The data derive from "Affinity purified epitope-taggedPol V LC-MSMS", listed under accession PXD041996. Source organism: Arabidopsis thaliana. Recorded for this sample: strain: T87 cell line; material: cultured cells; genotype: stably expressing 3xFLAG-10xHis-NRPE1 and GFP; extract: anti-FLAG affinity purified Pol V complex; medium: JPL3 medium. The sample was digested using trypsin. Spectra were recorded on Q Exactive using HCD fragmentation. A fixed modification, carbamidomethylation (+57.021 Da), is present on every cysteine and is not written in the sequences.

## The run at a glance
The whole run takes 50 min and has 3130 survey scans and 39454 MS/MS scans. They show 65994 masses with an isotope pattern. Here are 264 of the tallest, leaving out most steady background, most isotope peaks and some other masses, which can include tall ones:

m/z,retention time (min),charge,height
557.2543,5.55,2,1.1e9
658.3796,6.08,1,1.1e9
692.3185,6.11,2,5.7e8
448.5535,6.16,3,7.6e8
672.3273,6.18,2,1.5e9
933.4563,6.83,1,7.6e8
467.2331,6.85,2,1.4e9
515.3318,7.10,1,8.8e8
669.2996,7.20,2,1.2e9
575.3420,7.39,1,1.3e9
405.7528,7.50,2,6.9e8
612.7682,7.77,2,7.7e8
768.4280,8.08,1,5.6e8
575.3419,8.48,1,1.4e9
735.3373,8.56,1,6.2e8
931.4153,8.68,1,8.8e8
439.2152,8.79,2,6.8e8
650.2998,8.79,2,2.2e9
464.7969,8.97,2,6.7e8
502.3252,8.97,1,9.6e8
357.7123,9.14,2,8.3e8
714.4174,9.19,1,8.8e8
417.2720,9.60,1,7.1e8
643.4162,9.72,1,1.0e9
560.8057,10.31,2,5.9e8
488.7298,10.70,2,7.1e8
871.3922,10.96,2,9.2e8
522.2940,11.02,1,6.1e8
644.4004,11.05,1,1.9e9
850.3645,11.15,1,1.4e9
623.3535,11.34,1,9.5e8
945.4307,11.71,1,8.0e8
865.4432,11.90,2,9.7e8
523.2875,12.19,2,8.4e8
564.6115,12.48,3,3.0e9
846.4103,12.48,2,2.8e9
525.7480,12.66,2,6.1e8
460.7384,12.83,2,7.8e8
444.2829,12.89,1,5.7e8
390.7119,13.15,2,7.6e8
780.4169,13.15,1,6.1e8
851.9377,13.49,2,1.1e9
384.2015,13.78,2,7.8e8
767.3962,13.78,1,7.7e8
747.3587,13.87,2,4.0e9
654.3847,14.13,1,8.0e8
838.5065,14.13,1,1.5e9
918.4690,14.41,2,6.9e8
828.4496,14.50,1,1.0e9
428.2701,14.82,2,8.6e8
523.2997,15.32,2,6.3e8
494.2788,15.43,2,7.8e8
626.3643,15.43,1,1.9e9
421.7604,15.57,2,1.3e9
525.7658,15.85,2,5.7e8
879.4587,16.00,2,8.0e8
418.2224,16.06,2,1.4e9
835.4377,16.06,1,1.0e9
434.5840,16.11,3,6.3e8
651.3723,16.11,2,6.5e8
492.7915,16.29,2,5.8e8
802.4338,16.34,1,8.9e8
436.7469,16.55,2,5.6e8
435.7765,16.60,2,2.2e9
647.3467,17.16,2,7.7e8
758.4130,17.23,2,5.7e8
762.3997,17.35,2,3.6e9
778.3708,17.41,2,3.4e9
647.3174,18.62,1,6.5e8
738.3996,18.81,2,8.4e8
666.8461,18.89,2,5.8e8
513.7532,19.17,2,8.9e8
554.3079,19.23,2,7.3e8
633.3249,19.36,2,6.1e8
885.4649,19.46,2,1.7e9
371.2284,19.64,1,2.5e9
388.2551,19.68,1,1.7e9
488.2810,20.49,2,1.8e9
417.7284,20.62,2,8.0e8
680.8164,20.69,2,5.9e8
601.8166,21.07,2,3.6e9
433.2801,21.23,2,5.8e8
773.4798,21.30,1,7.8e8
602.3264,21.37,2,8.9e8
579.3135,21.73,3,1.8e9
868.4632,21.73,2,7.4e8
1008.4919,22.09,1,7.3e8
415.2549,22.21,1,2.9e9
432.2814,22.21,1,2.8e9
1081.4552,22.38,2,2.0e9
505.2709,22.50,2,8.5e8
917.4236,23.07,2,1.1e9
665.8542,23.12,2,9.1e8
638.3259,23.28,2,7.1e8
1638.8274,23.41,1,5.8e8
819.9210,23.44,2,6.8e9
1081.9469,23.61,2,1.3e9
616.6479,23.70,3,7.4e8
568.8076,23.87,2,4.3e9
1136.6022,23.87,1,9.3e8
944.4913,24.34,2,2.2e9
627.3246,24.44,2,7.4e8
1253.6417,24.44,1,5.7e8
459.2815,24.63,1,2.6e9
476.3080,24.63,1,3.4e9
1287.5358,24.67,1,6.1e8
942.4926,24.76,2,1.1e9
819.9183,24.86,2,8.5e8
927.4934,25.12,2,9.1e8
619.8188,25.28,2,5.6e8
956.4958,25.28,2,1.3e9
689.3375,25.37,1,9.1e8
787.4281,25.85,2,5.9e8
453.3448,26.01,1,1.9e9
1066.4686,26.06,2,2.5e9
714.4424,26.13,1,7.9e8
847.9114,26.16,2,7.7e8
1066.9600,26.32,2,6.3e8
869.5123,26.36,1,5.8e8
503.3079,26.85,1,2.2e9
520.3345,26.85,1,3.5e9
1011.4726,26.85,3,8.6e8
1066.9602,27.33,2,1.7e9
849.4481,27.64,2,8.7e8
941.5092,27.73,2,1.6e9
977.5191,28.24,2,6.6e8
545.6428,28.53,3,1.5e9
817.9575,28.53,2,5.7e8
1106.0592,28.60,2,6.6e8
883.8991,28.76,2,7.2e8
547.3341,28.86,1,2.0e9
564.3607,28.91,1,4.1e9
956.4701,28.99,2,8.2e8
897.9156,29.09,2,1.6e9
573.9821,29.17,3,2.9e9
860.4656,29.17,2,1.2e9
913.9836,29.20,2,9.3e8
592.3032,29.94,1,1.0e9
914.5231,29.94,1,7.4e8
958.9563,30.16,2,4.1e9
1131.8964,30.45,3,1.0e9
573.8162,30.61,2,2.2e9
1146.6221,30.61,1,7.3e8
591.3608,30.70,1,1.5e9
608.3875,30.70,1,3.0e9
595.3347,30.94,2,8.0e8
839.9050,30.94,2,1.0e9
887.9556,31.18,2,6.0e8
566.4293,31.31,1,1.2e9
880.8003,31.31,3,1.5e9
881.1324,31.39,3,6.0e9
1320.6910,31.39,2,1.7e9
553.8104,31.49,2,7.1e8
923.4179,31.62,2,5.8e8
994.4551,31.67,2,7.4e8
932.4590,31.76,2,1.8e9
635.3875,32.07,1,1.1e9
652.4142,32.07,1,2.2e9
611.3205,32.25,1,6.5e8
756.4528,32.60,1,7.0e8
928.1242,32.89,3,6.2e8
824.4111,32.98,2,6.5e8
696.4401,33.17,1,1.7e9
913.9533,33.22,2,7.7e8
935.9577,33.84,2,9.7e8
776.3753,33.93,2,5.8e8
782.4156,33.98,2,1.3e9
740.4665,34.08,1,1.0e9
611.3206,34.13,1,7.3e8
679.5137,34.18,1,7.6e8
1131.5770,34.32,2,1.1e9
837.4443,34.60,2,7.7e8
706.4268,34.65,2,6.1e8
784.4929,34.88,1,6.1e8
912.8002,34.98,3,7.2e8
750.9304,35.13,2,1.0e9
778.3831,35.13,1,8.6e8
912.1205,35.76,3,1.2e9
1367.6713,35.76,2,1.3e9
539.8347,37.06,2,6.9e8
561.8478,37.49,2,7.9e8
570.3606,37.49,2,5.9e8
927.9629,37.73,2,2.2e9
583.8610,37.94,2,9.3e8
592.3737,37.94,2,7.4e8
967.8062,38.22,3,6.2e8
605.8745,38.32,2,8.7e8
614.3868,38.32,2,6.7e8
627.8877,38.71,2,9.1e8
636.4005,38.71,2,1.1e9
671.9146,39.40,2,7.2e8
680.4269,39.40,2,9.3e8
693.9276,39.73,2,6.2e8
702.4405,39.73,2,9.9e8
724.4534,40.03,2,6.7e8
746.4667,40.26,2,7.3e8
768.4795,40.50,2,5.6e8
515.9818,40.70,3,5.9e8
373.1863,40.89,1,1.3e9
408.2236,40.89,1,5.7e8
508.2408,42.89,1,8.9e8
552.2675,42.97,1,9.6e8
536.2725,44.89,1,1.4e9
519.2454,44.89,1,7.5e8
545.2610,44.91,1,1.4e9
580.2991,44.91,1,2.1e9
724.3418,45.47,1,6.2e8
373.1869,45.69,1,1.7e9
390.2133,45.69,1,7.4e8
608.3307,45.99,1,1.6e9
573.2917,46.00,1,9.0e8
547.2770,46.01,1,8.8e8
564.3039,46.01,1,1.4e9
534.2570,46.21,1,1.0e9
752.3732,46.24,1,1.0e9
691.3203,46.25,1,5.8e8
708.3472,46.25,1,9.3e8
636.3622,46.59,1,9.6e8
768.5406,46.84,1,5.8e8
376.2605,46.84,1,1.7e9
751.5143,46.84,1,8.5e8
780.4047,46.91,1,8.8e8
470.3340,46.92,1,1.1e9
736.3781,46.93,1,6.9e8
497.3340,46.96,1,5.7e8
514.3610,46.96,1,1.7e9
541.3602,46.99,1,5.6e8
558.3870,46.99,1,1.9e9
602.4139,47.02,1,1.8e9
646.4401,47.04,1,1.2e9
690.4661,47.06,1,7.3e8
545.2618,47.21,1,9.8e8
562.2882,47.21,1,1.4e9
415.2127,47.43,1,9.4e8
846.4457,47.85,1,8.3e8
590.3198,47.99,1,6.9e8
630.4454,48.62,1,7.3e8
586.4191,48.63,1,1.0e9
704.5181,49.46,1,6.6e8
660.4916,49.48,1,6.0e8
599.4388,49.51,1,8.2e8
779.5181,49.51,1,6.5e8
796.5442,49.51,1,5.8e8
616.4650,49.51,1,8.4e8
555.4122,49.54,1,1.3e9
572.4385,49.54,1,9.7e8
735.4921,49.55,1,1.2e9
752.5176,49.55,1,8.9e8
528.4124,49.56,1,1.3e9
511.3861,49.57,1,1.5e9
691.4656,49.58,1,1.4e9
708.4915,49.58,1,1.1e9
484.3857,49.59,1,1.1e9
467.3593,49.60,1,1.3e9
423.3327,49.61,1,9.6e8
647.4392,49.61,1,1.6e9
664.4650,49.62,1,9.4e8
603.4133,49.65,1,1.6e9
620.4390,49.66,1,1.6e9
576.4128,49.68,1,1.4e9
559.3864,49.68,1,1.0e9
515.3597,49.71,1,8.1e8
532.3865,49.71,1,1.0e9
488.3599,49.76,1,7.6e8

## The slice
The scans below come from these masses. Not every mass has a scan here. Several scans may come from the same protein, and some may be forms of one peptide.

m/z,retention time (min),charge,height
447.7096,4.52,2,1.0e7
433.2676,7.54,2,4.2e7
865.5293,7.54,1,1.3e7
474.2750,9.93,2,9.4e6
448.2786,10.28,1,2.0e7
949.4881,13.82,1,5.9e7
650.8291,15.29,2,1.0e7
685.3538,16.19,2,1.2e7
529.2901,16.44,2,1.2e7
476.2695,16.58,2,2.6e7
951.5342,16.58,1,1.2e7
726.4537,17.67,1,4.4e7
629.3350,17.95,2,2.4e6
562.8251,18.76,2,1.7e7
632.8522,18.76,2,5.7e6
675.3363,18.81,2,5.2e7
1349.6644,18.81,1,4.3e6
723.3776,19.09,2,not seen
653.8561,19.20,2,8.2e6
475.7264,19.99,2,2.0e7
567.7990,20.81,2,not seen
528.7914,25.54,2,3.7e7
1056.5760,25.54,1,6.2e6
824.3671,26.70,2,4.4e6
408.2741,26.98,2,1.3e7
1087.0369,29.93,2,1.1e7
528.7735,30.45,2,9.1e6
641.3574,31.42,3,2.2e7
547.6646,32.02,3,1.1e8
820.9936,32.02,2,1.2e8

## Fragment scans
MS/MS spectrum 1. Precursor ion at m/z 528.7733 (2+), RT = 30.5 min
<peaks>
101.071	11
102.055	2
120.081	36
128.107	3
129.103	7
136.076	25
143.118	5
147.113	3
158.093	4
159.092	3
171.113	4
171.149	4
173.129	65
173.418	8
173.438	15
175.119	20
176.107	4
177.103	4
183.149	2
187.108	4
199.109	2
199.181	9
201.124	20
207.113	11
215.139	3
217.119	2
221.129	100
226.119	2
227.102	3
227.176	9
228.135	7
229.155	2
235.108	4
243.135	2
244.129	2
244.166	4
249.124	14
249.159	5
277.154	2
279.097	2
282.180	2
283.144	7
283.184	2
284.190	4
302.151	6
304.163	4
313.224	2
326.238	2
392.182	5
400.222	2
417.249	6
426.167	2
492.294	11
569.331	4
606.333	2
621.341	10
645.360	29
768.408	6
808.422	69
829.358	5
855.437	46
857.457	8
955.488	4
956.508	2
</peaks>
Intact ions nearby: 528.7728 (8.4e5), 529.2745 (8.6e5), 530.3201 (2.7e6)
Best match: TFYDLLER (firm)
Source protein: Probable cytochrome c oxidase subunit 5C-1 (At2g47380, O22912) (or a close relative)
Fragment assignments: 221.129 -> a2+; 808.422 -> y6+; 120.081 -> imm. F; 645.360 -> y5+; 136.076 -> imm. Y; 175.119 -> y1+; 249.124 -> b2+; 227.176 -> int. LL; 199.181 -> int. LL-CO; 417.249 -> y3+; 392.182 -> int. YDL; 955.488 -> y7+; 158.093 -> y1-NH3+; 304.163 -> y2+; 215.139 -> int. LE-CO; 400.222 -> y3-NH3+; 279.097 -> int. YD; 102.055 -> imm. E; 243.135 -> int. LE; 426.167 -> int. FYD

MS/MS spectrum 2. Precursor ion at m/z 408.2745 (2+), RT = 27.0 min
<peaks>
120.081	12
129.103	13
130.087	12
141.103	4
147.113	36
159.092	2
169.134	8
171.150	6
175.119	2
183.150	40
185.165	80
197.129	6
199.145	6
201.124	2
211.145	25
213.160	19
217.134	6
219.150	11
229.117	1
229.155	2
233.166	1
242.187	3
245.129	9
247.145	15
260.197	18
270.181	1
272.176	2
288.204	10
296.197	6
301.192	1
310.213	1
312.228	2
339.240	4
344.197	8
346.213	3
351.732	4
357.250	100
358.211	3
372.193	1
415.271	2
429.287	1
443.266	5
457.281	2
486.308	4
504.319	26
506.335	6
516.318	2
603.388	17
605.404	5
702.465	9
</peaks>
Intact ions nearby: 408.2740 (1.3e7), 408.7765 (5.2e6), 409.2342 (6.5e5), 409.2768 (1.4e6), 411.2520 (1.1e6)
Best match: LVVFPIK (tentative); alternatively LVVFPLK (tentative)
The I/L forms fit the peaks equally well.
Source protein: K+-H+ exchange-like protein (AXX17_At1g48190, A0A178WHB2)
Fragment assignments (first sequence): 357.250 -> y3+; 185.165 -> a2+; 183.150 -> int. PI-CO; 147.113 -> y1+; 504.319 -> y4+; 211.145 -> int. PI; 213.160 -> b2+; 260.197 -> y2+; 603.388 -> y5+; 247.145 -> int. VF; 129.103 -> y1-H2O+; 120.081 -> imm. F; 130.087 -> y1-NH3+; 219.150 -> int. VF-CO; 245.129 -> int. FP; 344.197 -> int. VFP; 217.134 -> int. FP-CO; 199.145 -> int. VV; 171.150 -> int. VV-CO; 443.266 -> int. VVFP; 351.732 -> y6++; 339.240 -> y3-H2O+; 486.308 -> y4-H2O+; 346.213 -> int. VVF; 358.211 -> int. FPI; 242.187 -> y2-H2O+; 312.228 -> b3+; 457.281 -> int. VFPI

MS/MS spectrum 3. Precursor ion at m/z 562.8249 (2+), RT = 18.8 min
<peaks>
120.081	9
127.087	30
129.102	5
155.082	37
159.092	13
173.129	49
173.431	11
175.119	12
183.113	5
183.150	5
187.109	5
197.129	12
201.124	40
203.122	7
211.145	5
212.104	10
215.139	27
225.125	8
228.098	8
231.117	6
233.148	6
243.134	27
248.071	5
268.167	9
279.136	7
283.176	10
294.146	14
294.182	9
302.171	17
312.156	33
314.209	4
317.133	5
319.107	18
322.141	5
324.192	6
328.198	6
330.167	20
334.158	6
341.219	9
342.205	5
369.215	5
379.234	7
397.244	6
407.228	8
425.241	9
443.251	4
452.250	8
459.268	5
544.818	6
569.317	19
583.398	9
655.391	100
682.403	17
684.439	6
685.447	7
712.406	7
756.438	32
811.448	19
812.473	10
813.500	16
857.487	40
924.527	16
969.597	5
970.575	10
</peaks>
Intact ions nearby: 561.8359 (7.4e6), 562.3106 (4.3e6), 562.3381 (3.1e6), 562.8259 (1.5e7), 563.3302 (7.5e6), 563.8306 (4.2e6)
Best match: SLLELGHTVR (firm)
Source protein: Tetraketide alpha-pyrone reductase 2 (TKPR2, Q9CA28)
Fragment assignments: 173.129 -> a2+; 201.124 -> b2+; 569.317 -> y5+; 811.448 -> y7+; 682.403 -> y6+; 924.527 -> y8+; 175.119 -> y1+; 425.241 -> b4-H2O+; 183.113 -> b2-H2O+; 314.209 -> b3+; 443.251 -> b4+

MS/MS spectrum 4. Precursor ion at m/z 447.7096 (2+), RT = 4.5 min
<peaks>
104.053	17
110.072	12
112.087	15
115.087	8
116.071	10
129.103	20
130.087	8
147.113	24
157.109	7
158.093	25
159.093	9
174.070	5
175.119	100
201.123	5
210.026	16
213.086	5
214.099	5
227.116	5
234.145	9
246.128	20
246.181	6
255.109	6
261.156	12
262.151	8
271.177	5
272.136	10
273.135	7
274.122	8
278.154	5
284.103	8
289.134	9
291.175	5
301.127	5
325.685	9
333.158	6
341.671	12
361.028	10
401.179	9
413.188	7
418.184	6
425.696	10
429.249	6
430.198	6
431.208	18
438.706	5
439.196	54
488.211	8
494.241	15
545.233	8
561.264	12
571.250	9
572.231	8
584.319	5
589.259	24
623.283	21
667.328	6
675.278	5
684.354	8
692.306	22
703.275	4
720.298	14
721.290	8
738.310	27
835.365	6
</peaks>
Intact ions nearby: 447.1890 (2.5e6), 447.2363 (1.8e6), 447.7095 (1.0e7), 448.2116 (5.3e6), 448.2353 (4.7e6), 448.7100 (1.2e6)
Best match: RDESTMR (firm)
Source protein: EP1-like glycoprotein 2 (At1g78830, Q9ZVA2)
Fragment assignments: 175.119 -> y1+; 439.196 -> precursor-NH3++; 738.310 -> y6+; 158.093 -> y1-NH3+; 589.259 -> b5+; 692.306 -> a6+; 623.283 -> y5+; 104.053 -> imm. M; 494.241 -> y4+; 112.087 -> imm. R-NH3; 720.298 -> b6+; 561.264 -> a5+; 272.136 -> b2+; 289.134 -> y2-NH3+; 571.250 -> b5-H2O+; 401.179 -> b3+; 572.231 -> b5-NH3+; 721.290 -> y6-NH3+; 488.211 -> b4+; 157.109 -> y1-H2O+; 255.109 -> b2-NH3+; 438.706 -> precursor-H2O++; 703.275 -> b6-NH3+

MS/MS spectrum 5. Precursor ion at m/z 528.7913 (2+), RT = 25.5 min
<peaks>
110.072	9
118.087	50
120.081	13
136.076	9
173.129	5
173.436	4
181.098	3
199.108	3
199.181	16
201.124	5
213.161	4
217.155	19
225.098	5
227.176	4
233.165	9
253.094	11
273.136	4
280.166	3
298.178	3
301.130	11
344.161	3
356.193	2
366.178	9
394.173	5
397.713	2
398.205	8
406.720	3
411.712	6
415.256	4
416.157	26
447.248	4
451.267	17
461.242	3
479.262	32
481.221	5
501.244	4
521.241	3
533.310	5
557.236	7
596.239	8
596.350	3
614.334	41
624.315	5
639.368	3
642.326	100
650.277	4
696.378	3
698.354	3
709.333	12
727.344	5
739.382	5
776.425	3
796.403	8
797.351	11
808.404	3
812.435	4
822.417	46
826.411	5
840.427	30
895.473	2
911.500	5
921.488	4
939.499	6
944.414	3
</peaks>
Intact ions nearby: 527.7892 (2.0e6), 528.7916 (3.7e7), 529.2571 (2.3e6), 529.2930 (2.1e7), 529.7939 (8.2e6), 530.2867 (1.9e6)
Best match: LLDHYPTVV (firm)
Source protein: Ribose-phosphate pyrophosphokinase 4 (PRS4, Q680A5)
Fragment assignments: 642.326 -> b5+; 118.087 -> y1+; 822.417 -> b7-H2O+; 614.334 -> a5+; 479.262 -> b4+; 840.427 -> b7+; 416.157 -> int. DHY; 217.155 -> y2+; 451.267 -> a4+; 199.181 -> a2+; 301.130 -> int. HY; 253.094 -> int. DH; 366.178 -> int. LDH; 136.076 -> imm. Y; 110.072 -> imm. H; 411.712 -> b7-H2O++; 939.499 -> b8+; 173.129 -> int. TV-CO; 739.382 -> b6+; 624.315 -> b5-H2O+; 201.124 -> int. TV; 911.500 -> a8+; 225.098 -> int. DH-CO; 812.435 -> a7+; 921.488 -> b8-H2O+; 273.136 -> int. HY-CO; 227.176 -> b2+; 415.256 -> y4+; 298.178 -> int. PTV; 280.166 -> int. PTV-H2O; 181.098 -> int. PT-H2O; 199.108 -> int. PT; 461.242 -> int. YPTV

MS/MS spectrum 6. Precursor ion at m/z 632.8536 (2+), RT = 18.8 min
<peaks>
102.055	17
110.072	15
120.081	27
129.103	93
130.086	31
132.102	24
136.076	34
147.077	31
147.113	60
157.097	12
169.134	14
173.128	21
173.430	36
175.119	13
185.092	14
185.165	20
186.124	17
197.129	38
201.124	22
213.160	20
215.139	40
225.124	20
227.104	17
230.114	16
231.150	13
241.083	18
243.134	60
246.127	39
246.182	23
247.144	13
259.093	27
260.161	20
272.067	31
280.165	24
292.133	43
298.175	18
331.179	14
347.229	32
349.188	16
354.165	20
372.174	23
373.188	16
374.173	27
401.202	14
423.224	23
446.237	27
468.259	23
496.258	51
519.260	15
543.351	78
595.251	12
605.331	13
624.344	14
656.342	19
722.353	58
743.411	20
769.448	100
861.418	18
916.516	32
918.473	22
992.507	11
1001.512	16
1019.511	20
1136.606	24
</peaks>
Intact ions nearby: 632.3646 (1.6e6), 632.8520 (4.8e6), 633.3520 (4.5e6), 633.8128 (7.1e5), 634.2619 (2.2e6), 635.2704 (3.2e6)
Best match: KGYFPEPVTVK (firm)
Fragment assignments: 769.448 -> y7+; 129.103 -> y1-H2O+; 543.351 -> y5+; 147.113 -> y1+; 722.353 -> b6+; 496.258 -> b4+; 136.076 -> imm. Y; 916.516 -> y8+; 347.229 -> y3+; 130.086 -> y1-NH3+; 120.081 -> imm. F; 374.173 -> int. FPE; 280.165 -> int. PVT-H2O; 1136.606 -> y10+; 246.182 -> y2+; 423.224 -> int. PEPV; 468.259 -> a4+; 918.473 -> b8+; 298.175 -> int. PVT; 102.055 -> imm. E; 186.124 -> b2+; 1001.512 -> b9-H2O+; 349.188 -> b3+; 331.179 -> b3-H2O+; 624.344 -> precursor-NH3++; 401.202 -> b7-H2O++

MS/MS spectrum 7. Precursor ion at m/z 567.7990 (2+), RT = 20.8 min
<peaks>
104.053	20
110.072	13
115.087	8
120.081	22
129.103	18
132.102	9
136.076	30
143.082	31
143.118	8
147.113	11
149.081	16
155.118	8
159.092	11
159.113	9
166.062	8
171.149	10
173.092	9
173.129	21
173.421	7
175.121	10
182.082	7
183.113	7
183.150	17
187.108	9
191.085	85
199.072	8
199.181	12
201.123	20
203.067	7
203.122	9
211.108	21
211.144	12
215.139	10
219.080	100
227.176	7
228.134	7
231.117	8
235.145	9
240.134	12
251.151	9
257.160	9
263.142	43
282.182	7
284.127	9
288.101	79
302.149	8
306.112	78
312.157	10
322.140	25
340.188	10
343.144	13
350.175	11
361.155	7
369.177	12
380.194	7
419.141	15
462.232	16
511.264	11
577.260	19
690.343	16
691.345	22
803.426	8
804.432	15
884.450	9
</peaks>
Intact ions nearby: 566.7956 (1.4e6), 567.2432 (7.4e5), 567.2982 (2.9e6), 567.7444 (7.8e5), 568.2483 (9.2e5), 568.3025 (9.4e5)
Best match: IHELGFGSFK (good)
Source protein: Tetraketide alpha-pyrone reductase 2 (TKPR2, Q9CA28)
Fragment assignments: 120.081 -> imm. F; 129.103 -> y1-H2O+; 110.072 -> imm. H; 511.264 -> y9++; 147.113 -> y1+; 884.450 -> y8+; 251.151 -> b2+; 380.194 -> b3+

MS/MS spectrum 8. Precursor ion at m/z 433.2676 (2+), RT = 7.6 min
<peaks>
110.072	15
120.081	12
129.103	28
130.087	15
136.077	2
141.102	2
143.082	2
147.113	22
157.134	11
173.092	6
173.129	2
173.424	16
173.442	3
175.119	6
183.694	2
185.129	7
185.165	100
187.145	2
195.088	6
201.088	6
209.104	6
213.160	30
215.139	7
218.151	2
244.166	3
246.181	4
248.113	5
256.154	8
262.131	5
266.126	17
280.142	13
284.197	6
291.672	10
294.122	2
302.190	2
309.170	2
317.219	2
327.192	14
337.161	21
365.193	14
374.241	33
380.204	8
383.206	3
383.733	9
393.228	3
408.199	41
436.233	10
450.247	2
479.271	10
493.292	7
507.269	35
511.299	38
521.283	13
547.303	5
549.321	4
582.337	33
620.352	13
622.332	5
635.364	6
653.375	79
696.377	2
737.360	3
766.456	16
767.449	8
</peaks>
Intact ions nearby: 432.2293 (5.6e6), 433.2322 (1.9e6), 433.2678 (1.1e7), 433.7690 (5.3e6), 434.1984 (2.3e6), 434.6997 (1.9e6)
Best match: VLAAHGAVK (firm)
Source protein: Ribose-phosphate pyrophosphokinase 4 (PRS4, Q680A5)
Fragment assignments: 185.165 -> a2+; 653.375 -> y7+; 511.299 -> y5+; 374.241 -> y4+; 582.337 -> y6+; 213.160 -> b2+; 129.103 -> y1-H2O+; 147.113 -> y1+; 337.161 -> int. AAHG; 266.126 -> int. AHG; 766.456 -> y8+; 130.087 -> y1-NH3+; 110.072 -> imm. H; 365.193 -> int. HGAV; 327.192 -> y7++; 280.142 -> int. AAH; 620.352 -> b7+; 157.134 -> int. LA-CO; 291.672 -> y6++; 383.733 -> y8++; 256.154 -> y5++; 185.129 -> int. LA; 284.197 -> b3+; 195.088 -> int. HG; 209.104 -> int. AH; 246.181 -> y2+; 549.321 -> b6+; 393.228 -> int. LAAH; 317.219 -> y3+; 143.082 -> int. AA

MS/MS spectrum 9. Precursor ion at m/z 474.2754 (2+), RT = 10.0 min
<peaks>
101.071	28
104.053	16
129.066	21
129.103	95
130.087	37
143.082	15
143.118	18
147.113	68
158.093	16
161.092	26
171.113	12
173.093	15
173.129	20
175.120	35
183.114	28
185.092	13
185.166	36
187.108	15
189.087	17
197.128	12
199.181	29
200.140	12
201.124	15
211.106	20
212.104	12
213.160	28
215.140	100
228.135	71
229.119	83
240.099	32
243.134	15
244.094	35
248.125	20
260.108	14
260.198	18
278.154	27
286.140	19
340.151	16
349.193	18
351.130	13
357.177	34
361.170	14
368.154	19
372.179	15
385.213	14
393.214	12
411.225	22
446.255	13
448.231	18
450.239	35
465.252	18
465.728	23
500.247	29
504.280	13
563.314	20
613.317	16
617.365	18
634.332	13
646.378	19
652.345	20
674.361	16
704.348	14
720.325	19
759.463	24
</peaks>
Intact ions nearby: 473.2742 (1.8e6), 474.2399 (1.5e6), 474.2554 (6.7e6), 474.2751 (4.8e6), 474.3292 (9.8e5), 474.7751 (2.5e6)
Best match: TSIEEIKK (tentative); alternatively TSLEELKK (tentative)
The I/L forms fit the peaks equally well.
Source protein: Glycerophosphodiester phosphodiesterase GDPDL6 (GDPDL6, Q9FGT9)
Fragment assignments (first sequence): 129.103 -> y1-H2O+; 147.113 -> y1+; 130.087 -> y1-NH3+; 161.092 -> a2+; 759.463 -> y6+; 646.378 -> y5+; 189.087 -> b2+

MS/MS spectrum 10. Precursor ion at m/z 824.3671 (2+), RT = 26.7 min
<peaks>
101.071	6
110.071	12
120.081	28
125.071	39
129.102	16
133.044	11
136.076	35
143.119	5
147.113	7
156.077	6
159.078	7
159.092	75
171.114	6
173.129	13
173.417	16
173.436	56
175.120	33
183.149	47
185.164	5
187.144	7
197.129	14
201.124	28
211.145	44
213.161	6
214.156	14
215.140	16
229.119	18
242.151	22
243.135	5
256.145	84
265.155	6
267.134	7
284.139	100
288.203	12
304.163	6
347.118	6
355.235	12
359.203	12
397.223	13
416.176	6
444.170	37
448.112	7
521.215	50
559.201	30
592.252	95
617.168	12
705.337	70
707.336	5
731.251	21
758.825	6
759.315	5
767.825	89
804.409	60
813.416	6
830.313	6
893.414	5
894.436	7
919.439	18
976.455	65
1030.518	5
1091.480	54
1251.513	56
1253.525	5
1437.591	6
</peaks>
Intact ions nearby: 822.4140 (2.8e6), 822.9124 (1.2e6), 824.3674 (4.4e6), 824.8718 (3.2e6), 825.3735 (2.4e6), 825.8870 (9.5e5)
Best match: IPWCDGDVIAGCER (firm)
Source protein: hypothetical protein (AT9943_LOCUS13847, A0A7G2EUG7)
Fragment assignments: 284.139 -> int. PW; 592.252 -> y5+; 767.825 -> y13++; 256.145 -> int. PW-CO; 159.092 -> imm. W; 705.337 -> y6+; 976.455 -> y9+; 804.409 -> y7+; 1251.513 -> y11+; 1091.480 -> y10+; 521.215 -> y4+; 183.149 -> a2+; 211.145 -> b2+; 444.170 -> int. PWC; 175.120 -> y1+; 559.201 -> int. PWCD; 242.151 -> int. IAG; 731.251 -> int. PWCDGD; 919.439 -> y8+; 397.223 -> b3+; 133.044 -> imm. C(cam); 448.112 -> int. CDGD; 304.163 -> y2+; 213.161 -> int. VI; 1437.591 -> y12+; 347.118 -> int. WC; 758.825 -> y13-H2O++; 759.315 -> y13-NH3++; 185.164 -> int. VI-CO

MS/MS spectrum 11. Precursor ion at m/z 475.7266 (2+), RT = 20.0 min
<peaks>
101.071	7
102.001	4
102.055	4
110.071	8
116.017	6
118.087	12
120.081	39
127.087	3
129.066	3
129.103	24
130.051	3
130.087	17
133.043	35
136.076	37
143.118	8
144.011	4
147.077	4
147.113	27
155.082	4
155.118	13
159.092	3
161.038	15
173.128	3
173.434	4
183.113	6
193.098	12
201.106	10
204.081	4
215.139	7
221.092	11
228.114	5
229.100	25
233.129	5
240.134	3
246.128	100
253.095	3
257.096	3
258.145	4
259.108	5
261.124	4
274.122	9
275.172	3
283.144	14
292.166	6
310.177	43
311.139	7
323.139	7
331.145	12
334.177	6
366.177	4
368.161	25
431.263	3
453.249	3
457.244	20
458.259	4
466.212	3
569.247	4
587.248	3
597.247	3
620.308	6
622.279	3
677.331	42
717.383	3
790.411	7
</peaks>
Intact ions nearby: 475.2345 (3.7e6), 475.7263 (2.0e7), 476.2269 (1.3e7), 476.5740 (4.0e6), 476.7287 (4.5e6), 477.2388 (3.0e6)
Best match: CLGYFYK (firm)
Source protein: EP1-like glycoprotein 2 (At1g78830, Q9ZVA2) (or a close relative)
Fragment assignments: 246.128 -> a2+; 310.177 -> y2+; 677.331 -> y5+; 120.081 -> imm. F; 136.076 -> imm. Y; 133.043 -> a1+; 147.113 -> y1+; 368.161 -> int. GYF; 129.103 -> y1-H2O+; 457.244 -> y3+; 130.087 -> y1-NH3+; 283.144 -> int. YF-CO; 331.145 -> b3+; 193.098 -> int. GY-CO; 221.092 -> int. GY; 274.122 -> b2+; 790.411 -> y6+; 311.139 -> int. YF; 292.166 -> y2-H2O+; 334.177 -> int. LGY; 620.308 -> y4+

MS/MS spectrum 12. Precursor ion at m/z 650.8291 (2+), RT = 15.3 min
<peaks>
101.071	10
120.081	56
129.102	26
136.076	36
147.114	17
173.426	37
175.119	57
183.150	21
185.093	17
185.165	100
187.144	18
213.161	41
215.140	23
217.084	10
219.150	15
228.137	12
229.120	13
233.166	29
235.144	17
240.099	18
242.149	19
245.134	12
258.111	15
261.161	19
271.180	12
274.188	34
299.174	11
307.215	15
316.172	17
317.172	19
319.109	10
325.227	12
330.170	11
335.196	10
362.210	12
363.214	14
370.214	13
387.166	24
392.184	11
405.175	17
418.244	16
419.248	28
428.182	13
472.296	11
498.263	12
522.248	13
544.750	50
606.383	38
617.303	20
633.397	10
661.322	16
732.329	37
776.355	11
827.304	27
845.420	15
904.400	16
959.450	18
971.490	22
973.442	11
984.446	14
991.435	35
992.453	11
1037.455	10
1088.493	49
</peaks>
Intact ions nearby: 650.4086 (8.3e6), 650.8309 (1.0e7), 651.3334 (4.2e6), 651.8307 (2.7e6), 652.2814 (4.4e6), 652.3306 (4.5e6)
Best match: LVENLDNNDVR (firm)
Source protein: Probable aldo-keto reductase 5 (At1g60730, Q9ASZ9)
Fragment assignments: 185.165 -> a2+; 175.119 -> y1+; 544.750 -> y9++; 1088.493 -> y9+; 213.161 -> b2+; 732.329 -> y6+; 274.188 -> y2+; 617.303 -> y5+; 959.450 -> y8+; 845.420 -> y7+

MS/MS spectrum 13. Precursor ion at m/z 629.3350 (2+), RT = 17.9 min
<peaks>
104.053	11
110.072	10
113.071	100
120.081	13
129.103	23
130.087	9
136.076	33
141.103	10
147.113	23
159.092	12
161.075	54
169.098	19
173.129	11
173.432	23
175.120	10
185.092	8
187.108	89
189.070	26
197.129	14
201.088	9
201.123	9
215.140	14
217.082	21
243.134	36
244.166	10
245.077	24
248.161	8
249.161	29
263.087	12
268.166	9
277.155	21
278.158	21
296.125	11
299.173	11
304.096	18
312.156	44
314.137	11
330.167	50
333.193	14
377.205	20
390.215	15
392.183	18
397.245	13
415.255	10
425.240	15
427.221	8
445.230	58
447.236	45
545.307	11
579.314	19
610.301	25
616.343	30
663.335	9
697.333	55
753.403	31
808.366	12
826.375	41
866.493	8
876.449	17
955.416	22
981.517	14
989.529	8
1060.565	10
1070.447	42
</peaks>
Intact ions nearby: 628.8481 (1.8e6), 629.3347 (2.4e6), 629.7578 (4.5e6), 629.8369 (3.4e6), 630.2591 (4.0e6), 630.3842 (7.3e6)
Best match: IYDIHALQER (good)
Source protein: Ribose-phosphate pyrophosphokinase 4 (PRS4, Q680A5)
Fragment assignments: 136.076 -> imm. Y; 753.403 -> y6+; 616.343 -> y5+; 249.161 -> a2+; 277.155 -> b2+; 377.205 -> y6++; 392.183 -> b3+; 981.517 -> y8+; 545.307 -> y4+; 110.072 -> imm. H; 175.120 -> y1+; 866.493 -> y7+

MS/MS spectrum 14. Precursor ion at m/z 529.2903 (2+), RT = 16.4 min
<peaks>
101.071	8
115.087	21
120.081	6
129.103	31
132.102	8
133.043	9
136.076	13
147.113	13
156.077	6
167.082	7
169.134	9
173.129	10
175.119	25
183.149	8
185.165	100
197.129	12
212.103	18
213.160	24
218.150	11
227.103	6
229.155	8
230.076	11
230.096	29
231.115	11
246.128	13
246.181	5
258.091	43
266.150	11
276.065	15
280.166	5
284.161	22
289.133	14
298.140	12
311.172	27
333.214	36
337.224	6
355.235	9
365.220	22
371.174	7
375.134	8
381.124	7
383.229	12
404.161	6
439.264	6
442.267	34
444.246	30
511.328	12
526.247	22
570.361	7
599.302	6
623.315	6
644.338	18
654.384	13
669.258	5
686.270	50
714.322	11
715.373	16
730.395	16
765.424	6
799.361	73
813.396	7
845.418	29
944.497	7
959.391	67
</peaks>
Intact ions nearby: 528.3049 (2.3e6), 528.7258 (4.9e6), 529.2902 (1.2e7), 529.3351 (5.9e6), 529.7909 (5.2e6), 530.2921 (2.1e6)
Best match: IVDCKPNVI (good)
Source protein: Acetyl-coenzyme A synthetase, chloroplastic/glyoxysomal (ACS, B9DGD6)
Fragment assignments: 185.165 -> a2+; 442.267 -> y4+; 845.418 -> y7+; 213.160 -> b2+; 730.395 -> y6+; 133.043 -> imm. C(cam); 132.102 -> y1+; 570.361 -> y5+; 944.497 -> y8+

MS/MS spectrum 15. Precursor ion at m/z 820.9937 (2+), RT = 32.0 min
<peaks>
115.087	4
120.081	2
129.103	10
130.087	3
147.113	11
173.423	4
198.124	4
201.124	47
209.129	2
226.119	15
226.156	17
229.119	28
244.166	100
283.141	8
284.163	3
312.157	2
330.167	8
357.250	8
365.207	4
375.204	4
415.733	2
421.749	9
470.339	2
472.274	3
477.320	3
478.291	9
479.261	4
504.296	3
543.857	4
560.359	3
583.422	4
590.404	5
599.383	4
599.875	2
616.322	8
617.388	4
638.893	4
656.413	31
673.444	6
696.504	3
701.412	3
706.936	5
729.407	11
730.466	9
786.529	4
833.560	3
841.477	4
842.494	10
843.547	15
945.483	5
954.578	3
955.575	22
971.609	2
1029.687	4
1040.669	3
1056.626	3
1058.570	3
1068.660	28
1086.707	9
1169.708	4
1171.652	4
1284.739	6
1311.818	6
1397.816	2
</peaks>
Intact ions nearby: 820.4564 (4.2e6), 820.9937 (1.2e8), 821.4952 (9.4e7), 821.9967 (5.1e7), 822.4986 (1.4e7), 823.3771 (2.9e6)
Best match: DITPQGPVHILLIPK (firm)
Source protein: Adenylylsulfatase HINT1 (HINT1, Q8GUN2)
Fragment assignments: 244.166 -> y2+; 201.124 -> a2+; 656.413 -> y12++; 229.119 -> b2+; 226.156 -> y2-H2O+; 226.119 -> int. PQ; 147.113 -> y1+; 129.103 -> y1-H2O+; 1086.707 -> y10+; 330.167 -> b3+; 616.322 -> int. PQGPVH; 283.141 -> int. PQG; 357.250 -> y3+; 673.444 -> int. PVHILL; 1311.818 -> y12+; 1284.739 -> b12+; 706.936 -> y13++; 945.483 -> b9+; 1171.652 -> b11+; 583.422 -> y5+; 1029.687 -> y9+; 543.857 -> y10++; 198.124 -> int. PQ-CO; 479.261 -> int. PQGPV; 1058.570 -> b10+; 477.320 -> int. HILL; 833.560 -> y7+; 560.359 -> int. PVHIL; 696.504 -> y6+; 130.087 -> y1-NH3+; 1397.816 -> b13+; 312.157 -> b3-H2O+; 470.339 -> y4+

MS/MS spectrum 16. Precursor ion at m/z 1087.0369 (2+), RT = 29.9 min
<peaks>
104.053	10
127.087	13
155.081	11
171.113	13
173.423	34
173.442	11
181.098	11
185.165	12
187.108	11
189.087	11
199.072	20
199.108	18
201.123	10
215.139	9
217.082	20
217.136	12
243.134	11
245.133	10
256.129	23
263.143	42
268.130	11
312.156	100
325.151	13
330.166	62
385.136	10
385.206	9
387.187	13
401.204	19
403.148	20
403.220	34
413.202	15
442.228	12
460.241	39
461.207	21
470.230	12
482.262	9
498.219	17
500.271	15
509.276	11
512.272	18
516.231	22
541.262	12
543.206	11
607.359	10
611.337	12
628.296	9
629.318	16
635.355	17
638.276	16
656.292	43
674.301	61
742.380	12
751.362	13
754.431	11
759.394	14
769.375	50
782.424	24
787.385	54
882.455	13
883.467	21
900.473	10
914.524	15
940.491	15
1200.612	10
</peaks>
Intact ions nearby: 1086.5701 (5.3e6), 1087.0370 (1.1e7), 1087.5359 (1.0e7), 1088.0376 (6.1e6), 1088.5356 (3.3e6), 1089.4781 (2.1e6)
Best match: IVGVEHFTGPYVNDGQGPTSV (good)
Source protein: EP1-like glycoprotein 2 (At1g78830, Q9ZVA2) (or a close relative)
Fragment assignments: 460.241 -> y5+; 403.220 -> y4+; 782.424 -> b7+; 883.467 -> b8+; 635.355 -> b6+; 940.491 -> b9+; 185.165 -> a2+; 442.228 -> y5-H2O+; 754.431 -> a7+; 187.108 -> y2-H2O+; 607.359 -> a6+; 1200.612 -> b11+; 385.206 -> y4-H2O+; 628.296 -> y7-NH3+

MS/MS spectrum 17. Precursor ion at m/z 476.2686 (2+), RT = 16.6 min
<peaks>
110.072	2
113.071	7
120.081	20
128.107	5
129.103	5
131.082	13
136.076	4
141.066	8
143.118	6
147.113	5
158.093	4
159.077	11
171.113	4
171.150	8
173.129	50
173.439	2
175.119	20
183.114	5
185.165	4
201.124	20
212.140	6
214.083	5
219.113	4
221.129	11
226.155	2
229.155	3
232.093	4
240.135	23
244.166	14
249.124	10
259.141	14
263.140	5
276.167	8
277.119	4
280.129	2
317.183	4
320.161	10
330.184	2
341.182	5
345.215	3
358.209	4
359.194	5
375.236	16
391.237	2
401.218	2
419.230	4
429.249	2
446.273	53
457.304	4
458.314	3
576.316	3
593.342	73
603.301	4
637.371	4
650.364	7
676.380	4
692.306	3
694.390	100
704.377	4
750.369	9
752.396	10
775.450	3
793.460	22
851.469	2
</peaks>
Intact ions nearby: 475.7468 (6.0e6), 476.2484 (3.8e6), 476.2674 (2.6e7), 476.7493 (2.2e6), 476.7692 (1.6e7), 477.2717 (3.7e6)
Best match: GTVTFAVTR (firm)
Source protein: EP1-like glycoprotein 2 (At1g78830, Q9ZVA2) (or a close relative)
Fragment assignments: 694.390 -> y6+; 593.342 -> y5+; 446.273 -> y4+; 173.129 -> int. TV-CO; 240.135 -> b3-H2O+; 793.460 -> y7+; 201.124 -> int. TV; 175.119 -> y1+; 120.081 -> imm. F; 375.236 -> y3+; 259.141 -> y2-NH3+; 131.082 -> a2+; 221.129 -> int. TF-CO; 159.077 -> b2+; 249.124 -> int. TF; 320.161 -> int. TFA; 276.167 -> y2+; 141.066 -> b2-H2O+; 143.118 -> int. AV-CO; 359.194 -> b4+; 183.114 -> int. TV-H2O; 341.182 -> b4-H2O+; 419.230 -> int. VTFA; 158.093 -> y1-NH3+; 358.209 -> y3-NH3+; 171.113 -> int. AV; 219.113 -> int. FA; 576.316 -> y5-NH3+; 775.450 -> y7-H2O+; 429.249 -> y4-NH3+

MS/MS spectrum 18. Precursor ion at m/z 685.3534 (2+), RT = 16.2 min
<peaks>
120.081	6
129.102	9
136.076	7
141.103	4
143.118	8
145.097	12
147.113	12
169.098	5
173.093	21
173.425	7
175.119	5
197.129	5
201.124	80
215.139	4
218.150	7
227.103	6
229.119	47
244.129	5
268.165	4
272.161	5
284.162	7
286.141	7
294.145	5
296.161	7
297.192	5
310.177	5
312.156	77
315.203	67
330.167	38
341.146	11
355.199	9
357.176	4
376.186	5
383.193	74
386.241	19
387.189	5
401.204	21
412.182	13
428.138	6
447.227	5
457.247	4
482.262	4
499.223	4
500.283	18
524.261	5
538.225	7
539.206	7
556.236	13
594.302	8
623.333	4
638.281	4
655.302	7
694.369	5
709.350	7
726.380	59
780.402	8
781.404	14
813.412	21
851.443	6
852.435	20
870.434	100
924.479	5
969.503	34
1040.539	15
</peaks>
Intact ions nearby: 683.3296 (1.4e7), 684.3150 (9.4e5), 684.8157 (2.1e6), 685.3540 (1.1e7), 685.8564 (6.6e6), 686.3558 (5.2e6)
Best match: DLTAVGSPENAPAK (firm)
Source protein: Pyrophosphate--fructose 6-phosphate 1-phosphotransferase subunit beta 1 (PFP-BETA1, Q8W4M5)
Fragment assignments: 201.124 -> a2+; 312.156 -> b3-H2O+; 383.193 -> b4-H2O+; 315.203 -> y3+; 726.380 -> y7+; 229.119 -> b2+; 330.167 -> b3+; 969.503 -> y10+; 173.093 -> int. TA; 813.412 -> y8+; 401.204 -> b4+; 386.241 -> y4+; 500.283 -> y5+; 1040.539 -> y11+; 412.182 -> int. PENA; 145.097 -> int. TA-CO; 147.113 -> y1+; 341.146 -> int. PEN; 129.102 -> y1-H2O+; 218.150 -> y2+; 709.350 -> y7-NH3+; 227.103 -> int. PE; 197.129 -> int. LT-H2O; 272.161 -> int. TAV; 244.129 -> int. VGS; 169.098 -> int. AP; 297.192 -> y3-H2O+; 141.103 -> int. AP-CO; 215.139 -> int. LT; 482.262 -> b5-H2O+

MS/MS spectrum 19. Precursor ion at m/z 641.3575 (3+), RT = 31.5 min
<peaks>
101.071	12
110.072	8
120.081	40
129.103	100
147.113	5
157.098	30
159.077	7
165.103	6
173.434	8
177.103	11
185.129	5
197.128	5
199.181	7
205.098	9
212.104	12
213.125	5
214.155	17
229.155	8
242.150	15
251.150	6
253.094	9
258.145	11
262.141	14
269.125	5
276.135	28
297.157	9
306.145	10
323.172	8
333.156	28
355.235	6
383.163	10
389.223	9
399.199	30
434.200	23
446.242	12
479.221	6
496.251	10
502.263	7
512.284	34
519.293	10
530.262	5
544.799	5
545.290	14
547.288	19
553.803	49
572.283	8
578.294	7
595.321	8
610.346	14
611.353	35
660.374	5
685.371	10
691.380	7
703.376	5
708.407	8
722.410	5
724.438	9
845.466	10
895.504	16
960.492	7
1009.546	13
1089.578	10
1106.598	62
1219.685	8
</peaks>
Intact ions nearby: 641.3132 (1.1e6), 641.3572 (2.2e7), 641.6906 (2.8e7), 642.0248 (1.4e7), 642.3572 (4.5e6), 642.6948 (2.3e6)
Best match: GVTGFQILPNGNIVLHDK (firm)
Source protein: EP1-like glycoprotein 2 (At1g78830, Q9ZVA2)
Fragment assignments: 129.103 -> a2+; 1106.598 -> y10+; 553.803 -> y10++; 120.081 -> imm. F; 611.353 -> y5+; 512.284 -> y4+; 157.098 -> b2+; 399.199 -> y3+; 333.156 -> int. GFQ; 276.135 -> int. FQ; 214.155 -> int. QI-CO; 895.504 -> y8+; 242.150 -> int. QI; 262.141 -> y2+; 610.346 -> y11++; 545.290 -> y10-NH3++; 1009.546 -> y9+; 101.071 -> imm. Q; 212.104 -> int. PN; 446.242 -> int. GFQI; 177.103 -> int. GF-CO; 258.145 -> b3+; 306.145 -> int. TGF; 685.371 -> b7-H2O+; 1089.578 -> y10-NH3+; 496.251 -> int. PNGNI; 297.157 -> b4-H2O+; 724.438 -> y6+; 253.094 -> int. HD; 205.098 -> int. GF; 595.321 -> int. PNGNIV; 572.283 -> b6-H2O+; 110.072 -> imm. H; 1219.685 -> y11+; 159.077 -> int. TG; 355.235 -> int. QIL; 251.150 -> int. LH; 147.113 -> y1+; 269.125 -> int. PNG; 544.799 -> y10-H2O++; 703.376 -> b7+; 722.410 -> y13-NH3++

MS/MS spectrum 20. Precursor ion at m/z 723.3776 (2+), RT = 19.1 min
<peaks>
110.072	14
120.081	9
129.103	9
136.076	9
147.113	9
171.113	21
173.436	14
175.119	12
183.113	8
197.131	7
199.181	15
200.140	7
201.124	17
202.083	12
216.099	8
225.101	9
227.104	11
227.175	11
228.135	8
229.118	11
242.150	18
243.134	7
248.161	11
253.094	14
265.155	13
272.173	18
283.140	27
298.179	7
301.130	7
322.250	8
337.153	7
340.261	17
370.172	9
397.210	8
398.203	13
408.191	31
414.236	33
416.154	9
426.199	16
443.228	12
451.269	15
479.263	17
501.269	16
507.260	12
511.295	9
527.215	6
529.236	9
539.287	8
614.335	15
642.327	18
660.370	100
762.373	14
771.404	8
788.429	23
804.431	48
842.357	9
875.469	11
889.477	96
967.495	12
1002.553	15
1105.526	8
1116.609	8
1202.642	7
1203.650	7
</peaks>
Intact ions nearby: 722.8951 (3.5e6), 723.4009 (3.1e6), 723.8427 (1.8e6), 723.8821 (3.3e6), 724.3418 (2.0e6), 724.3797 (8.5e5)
Compared with scan 5, the neutral mass is about 389.17 Da heavier. Recurring here: that scan's b2+, b4+ and b5+. Shifted by that mass: that scan's y1+ to 507.260 (y4+ here), y4+ to 804.431 (y7+ here).
Best match: LLDHYPTVVCTK (firm)
Source protein: Ribose-phosphate pyrophosphokinase 4 (PRS4, Q680A5)
Fragment assignments: 804.431 -> y7+; 408.191 -> y3+; 642.327 -> b5+; 479.263 -> b4+; 614.335 -> a5+; 451.269 -> a4+; 199.181 -> a2+; 110.072 -> imm. H; 967.495 -> y8+; 507.260 -> y4+; 227.175 -> b2+; 248.161 -> y2+; 129.103 -> y1-H2O+; 147.113 -> y1+; 136.076 -> imm. Y; 416.154 -> int. DHY; 298.179 -> int. PTV

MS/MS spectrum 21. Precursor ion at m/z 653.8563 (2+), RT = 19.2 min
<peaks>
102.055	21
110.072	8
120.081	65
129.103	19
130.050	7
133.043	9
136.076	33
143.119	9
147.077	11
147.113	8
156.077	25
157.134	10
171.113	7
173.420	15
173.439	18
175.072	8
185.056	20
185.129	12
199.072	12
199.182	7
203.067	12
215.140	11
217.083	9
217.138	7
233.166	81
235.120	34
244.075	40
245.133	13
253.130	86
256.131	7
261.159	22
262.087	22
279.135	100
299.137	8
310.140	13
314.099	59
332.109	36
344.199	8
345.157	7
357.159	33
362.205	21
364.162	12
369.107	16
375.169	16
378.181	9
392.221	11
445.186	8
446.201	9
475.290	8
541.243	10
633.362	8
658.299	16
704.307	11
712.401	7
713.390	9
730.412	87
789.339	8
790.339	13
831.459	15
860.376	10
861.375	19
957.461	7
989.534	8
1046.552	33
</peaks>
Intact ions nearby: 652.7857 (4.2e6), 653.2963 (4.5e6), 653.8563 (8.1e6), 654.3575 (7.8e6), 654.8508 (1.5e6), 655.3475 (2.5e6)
Best match: LFGGTTPGTITNK (firm)
Source protein: AT0ZI1 protein (ATOZI1, Q38842)
Fragment assignments: 730.412 -> y7+; 233.166 -> a2+; 120.081 -> imm. F; 1046.552 -> b11+; 261.159 -> b2+; 362.205 -> y3+; 129.103 -> y1-H2O+; 831.459 -> y8+; 713.390 -> y7-NH3+; 147.113 -> y1+; 633.362 -> y6+; 475.290 -> y4+; 989.534 -> y10+; 344.199 -> y3-H2O+; 712.401 -> y7-H2O+; 256.131 -> int. TPG

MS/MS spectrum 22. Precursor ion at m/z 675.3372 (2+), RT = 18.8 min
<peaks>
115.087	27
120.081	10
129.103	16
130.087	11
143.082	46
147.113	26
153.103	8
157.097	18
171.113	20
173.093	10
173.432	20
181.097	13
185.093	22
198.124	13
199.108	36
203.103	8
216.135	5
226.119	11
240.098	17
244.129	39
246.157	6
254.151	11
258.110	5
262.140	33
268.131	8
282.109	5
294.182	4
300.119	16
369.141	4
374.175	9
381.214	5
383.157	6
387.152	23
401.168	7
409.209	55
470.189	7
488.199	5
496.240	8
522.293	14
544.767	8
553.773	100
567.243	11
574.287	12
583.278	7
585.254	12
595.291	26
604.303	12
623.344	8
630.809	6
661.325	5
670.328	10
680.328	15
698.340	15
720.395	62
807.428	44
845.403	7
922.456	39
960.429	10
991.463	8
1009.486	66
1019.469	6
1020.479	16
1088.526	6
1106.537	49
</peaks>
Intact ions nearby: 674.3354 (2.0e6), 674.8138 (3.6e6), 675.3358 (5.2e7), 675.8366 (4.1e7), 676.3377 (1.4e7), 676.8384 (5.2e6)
Best match: AATPSDSPTIFDK (firm)
Source protein: Adenylylsulfatase HINT1 (HINT1, Q8GUN2)
Fragment assignments: 553.773 -> y10++; 1009.486 -> y9+; 720.395 -> y6+; 409.209 -> y3+; 1106.537 -> y10+; 143.082 -> b2+; 807.428 -> y7+; 922.456 -> y8+; 244.129 -> b3+; 199.108 -> int. TP; 262.140 -> y2+; 115.087 -> a2+; 147.113 -> y1+; 595.291 -> y11-H2O++; 387.152 -> int. PSDS; 185.093 -> int. PS; 171.113 -> int. TP-CO; 157.097 -> int. PS-CO; 300.119 -> int. PSD; 129.103 -> y1-H2O+; 522.293 -> y4+; 181.097 -> int. TP-H2O; 574.287 -> int. PTIFD; 604.303 -> y11++; 585.254 -> int. PSDSPT; 226.119 -> b3-H2O+; 130.087 -> y1-NH3+; 120.081 -> imm. F; 173.093 -> int. AT; 496.240 -> y9-H2O++; 544.767 -> y10-H2O++; 623.344 -> y5+; 401.168 -> int. TPSD; 630.809 -> y12-H2O++; 1088.526 -> b11+; 282.109 -> int. PSD-H2O; 216.135 -> a3+

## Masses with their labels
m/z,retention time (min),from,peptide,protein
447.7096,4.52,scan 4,RDESTMR,At1g78830
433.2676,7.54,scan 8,VLAAHGAVK,PRS4
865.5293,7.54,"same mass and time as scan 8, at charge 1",VLAAHGAVK,PRS4
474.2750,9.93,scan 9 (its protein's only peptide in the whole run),TSIEEIKK (I or L uncertain),GDPDL6 (rests on one peptide)
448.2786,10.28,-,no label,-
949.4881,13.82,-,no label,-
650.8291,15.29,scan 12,LVENLDNNDVR,At1g60730
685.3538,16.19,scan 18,DLTAVGSPENAPAK,PFP-BETA1
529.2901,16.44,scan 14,IVDCKPNVI,ACS
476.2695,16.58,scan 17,GTVTFAVTR,At1g78830 (or a close relative)
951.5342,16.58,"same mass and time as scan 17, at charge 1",GTVTFAVTR,At1g78830 (or a close relative)
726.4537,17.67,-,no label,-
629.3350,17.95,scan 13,IYDIHALQER,PRS4
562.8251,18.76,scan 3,SLLELGHTVR,TKPR2
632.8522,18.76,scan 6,KGYFPEPVTVK,-
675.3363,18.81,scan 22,AATPSDSPTIFDK,HINT1
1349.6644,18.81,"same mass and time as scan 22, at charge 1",AATPSDSPTIFDK,HINT1
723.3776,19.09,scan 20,LLDHYPTVVCTK,PRS4
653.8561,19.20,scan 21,LFGGTTPGTITNK,ATOZI1
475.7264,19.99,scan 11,CLGYFYK,At1g78830 (or a close relative)
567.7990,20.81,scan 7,IHELGFGSFK,TKPR2
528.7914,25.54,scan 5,LLDHYPTVV,PRS4
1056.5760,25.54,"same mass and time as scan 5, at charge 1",LLDHYPTVV,PRS4
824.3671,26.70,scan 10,IPWCDGDVIAGCER,hypothetical protein (A0A7G2EUG7)
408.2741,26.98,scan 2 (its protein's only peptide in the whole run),LVVFPIK (I or L uncertain),K+-H+ exchange-like protein (A0A178WHB2) (rests on one peptide)
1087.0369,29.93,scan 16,IVGVEHFTGPYVNDGQGPTSV,At1g78830 (or a close relative)
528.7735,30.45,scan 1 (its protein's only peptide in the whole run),TFYDLLER,At2g47380 (or a close relative) (rests on one peptide)
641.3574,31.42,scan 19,GVTGFQILPNGNIVLHDK,At1g78830
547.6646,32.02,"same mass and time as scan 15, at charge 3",DITPQGPVHILLIPK,HINT1
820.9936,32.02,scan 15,DITPQGPVHILLIPK,HINT1

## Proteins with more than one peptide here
- Scans 3 and 7: 2 peptides of Tetraketide alpha-pyrone reductase 2 (TKPR2, Q9CA28). These scans cover residues 20-29 and 293-302 of its 321 residues.
- Scans 4, 11, 16, 17 and 19: 5 peptides of EP1-like glycoprotein 2 (At1g78830, Q9ZVA2). These scans cover residues 86-92, 136-153, 229-237, 387-407 and 420-426 of its 455 residues. 3 of the peptides could also come from a close relative.
- Scans 5, 8, 13 and 20: 4 peptides of Ribose-phosphate pyrophosphokinase 4 (PRS4, Q680A5). These scans cover residues 156-165, 212-223 and 263-271 of its 337 residues.
- Scans 15 and 22: 2 peptides of Adenylylsulfatase HINT1 (HINT1, Q8GUN2). These scans cover residues 28-40 and 62-76 of its 147 residues.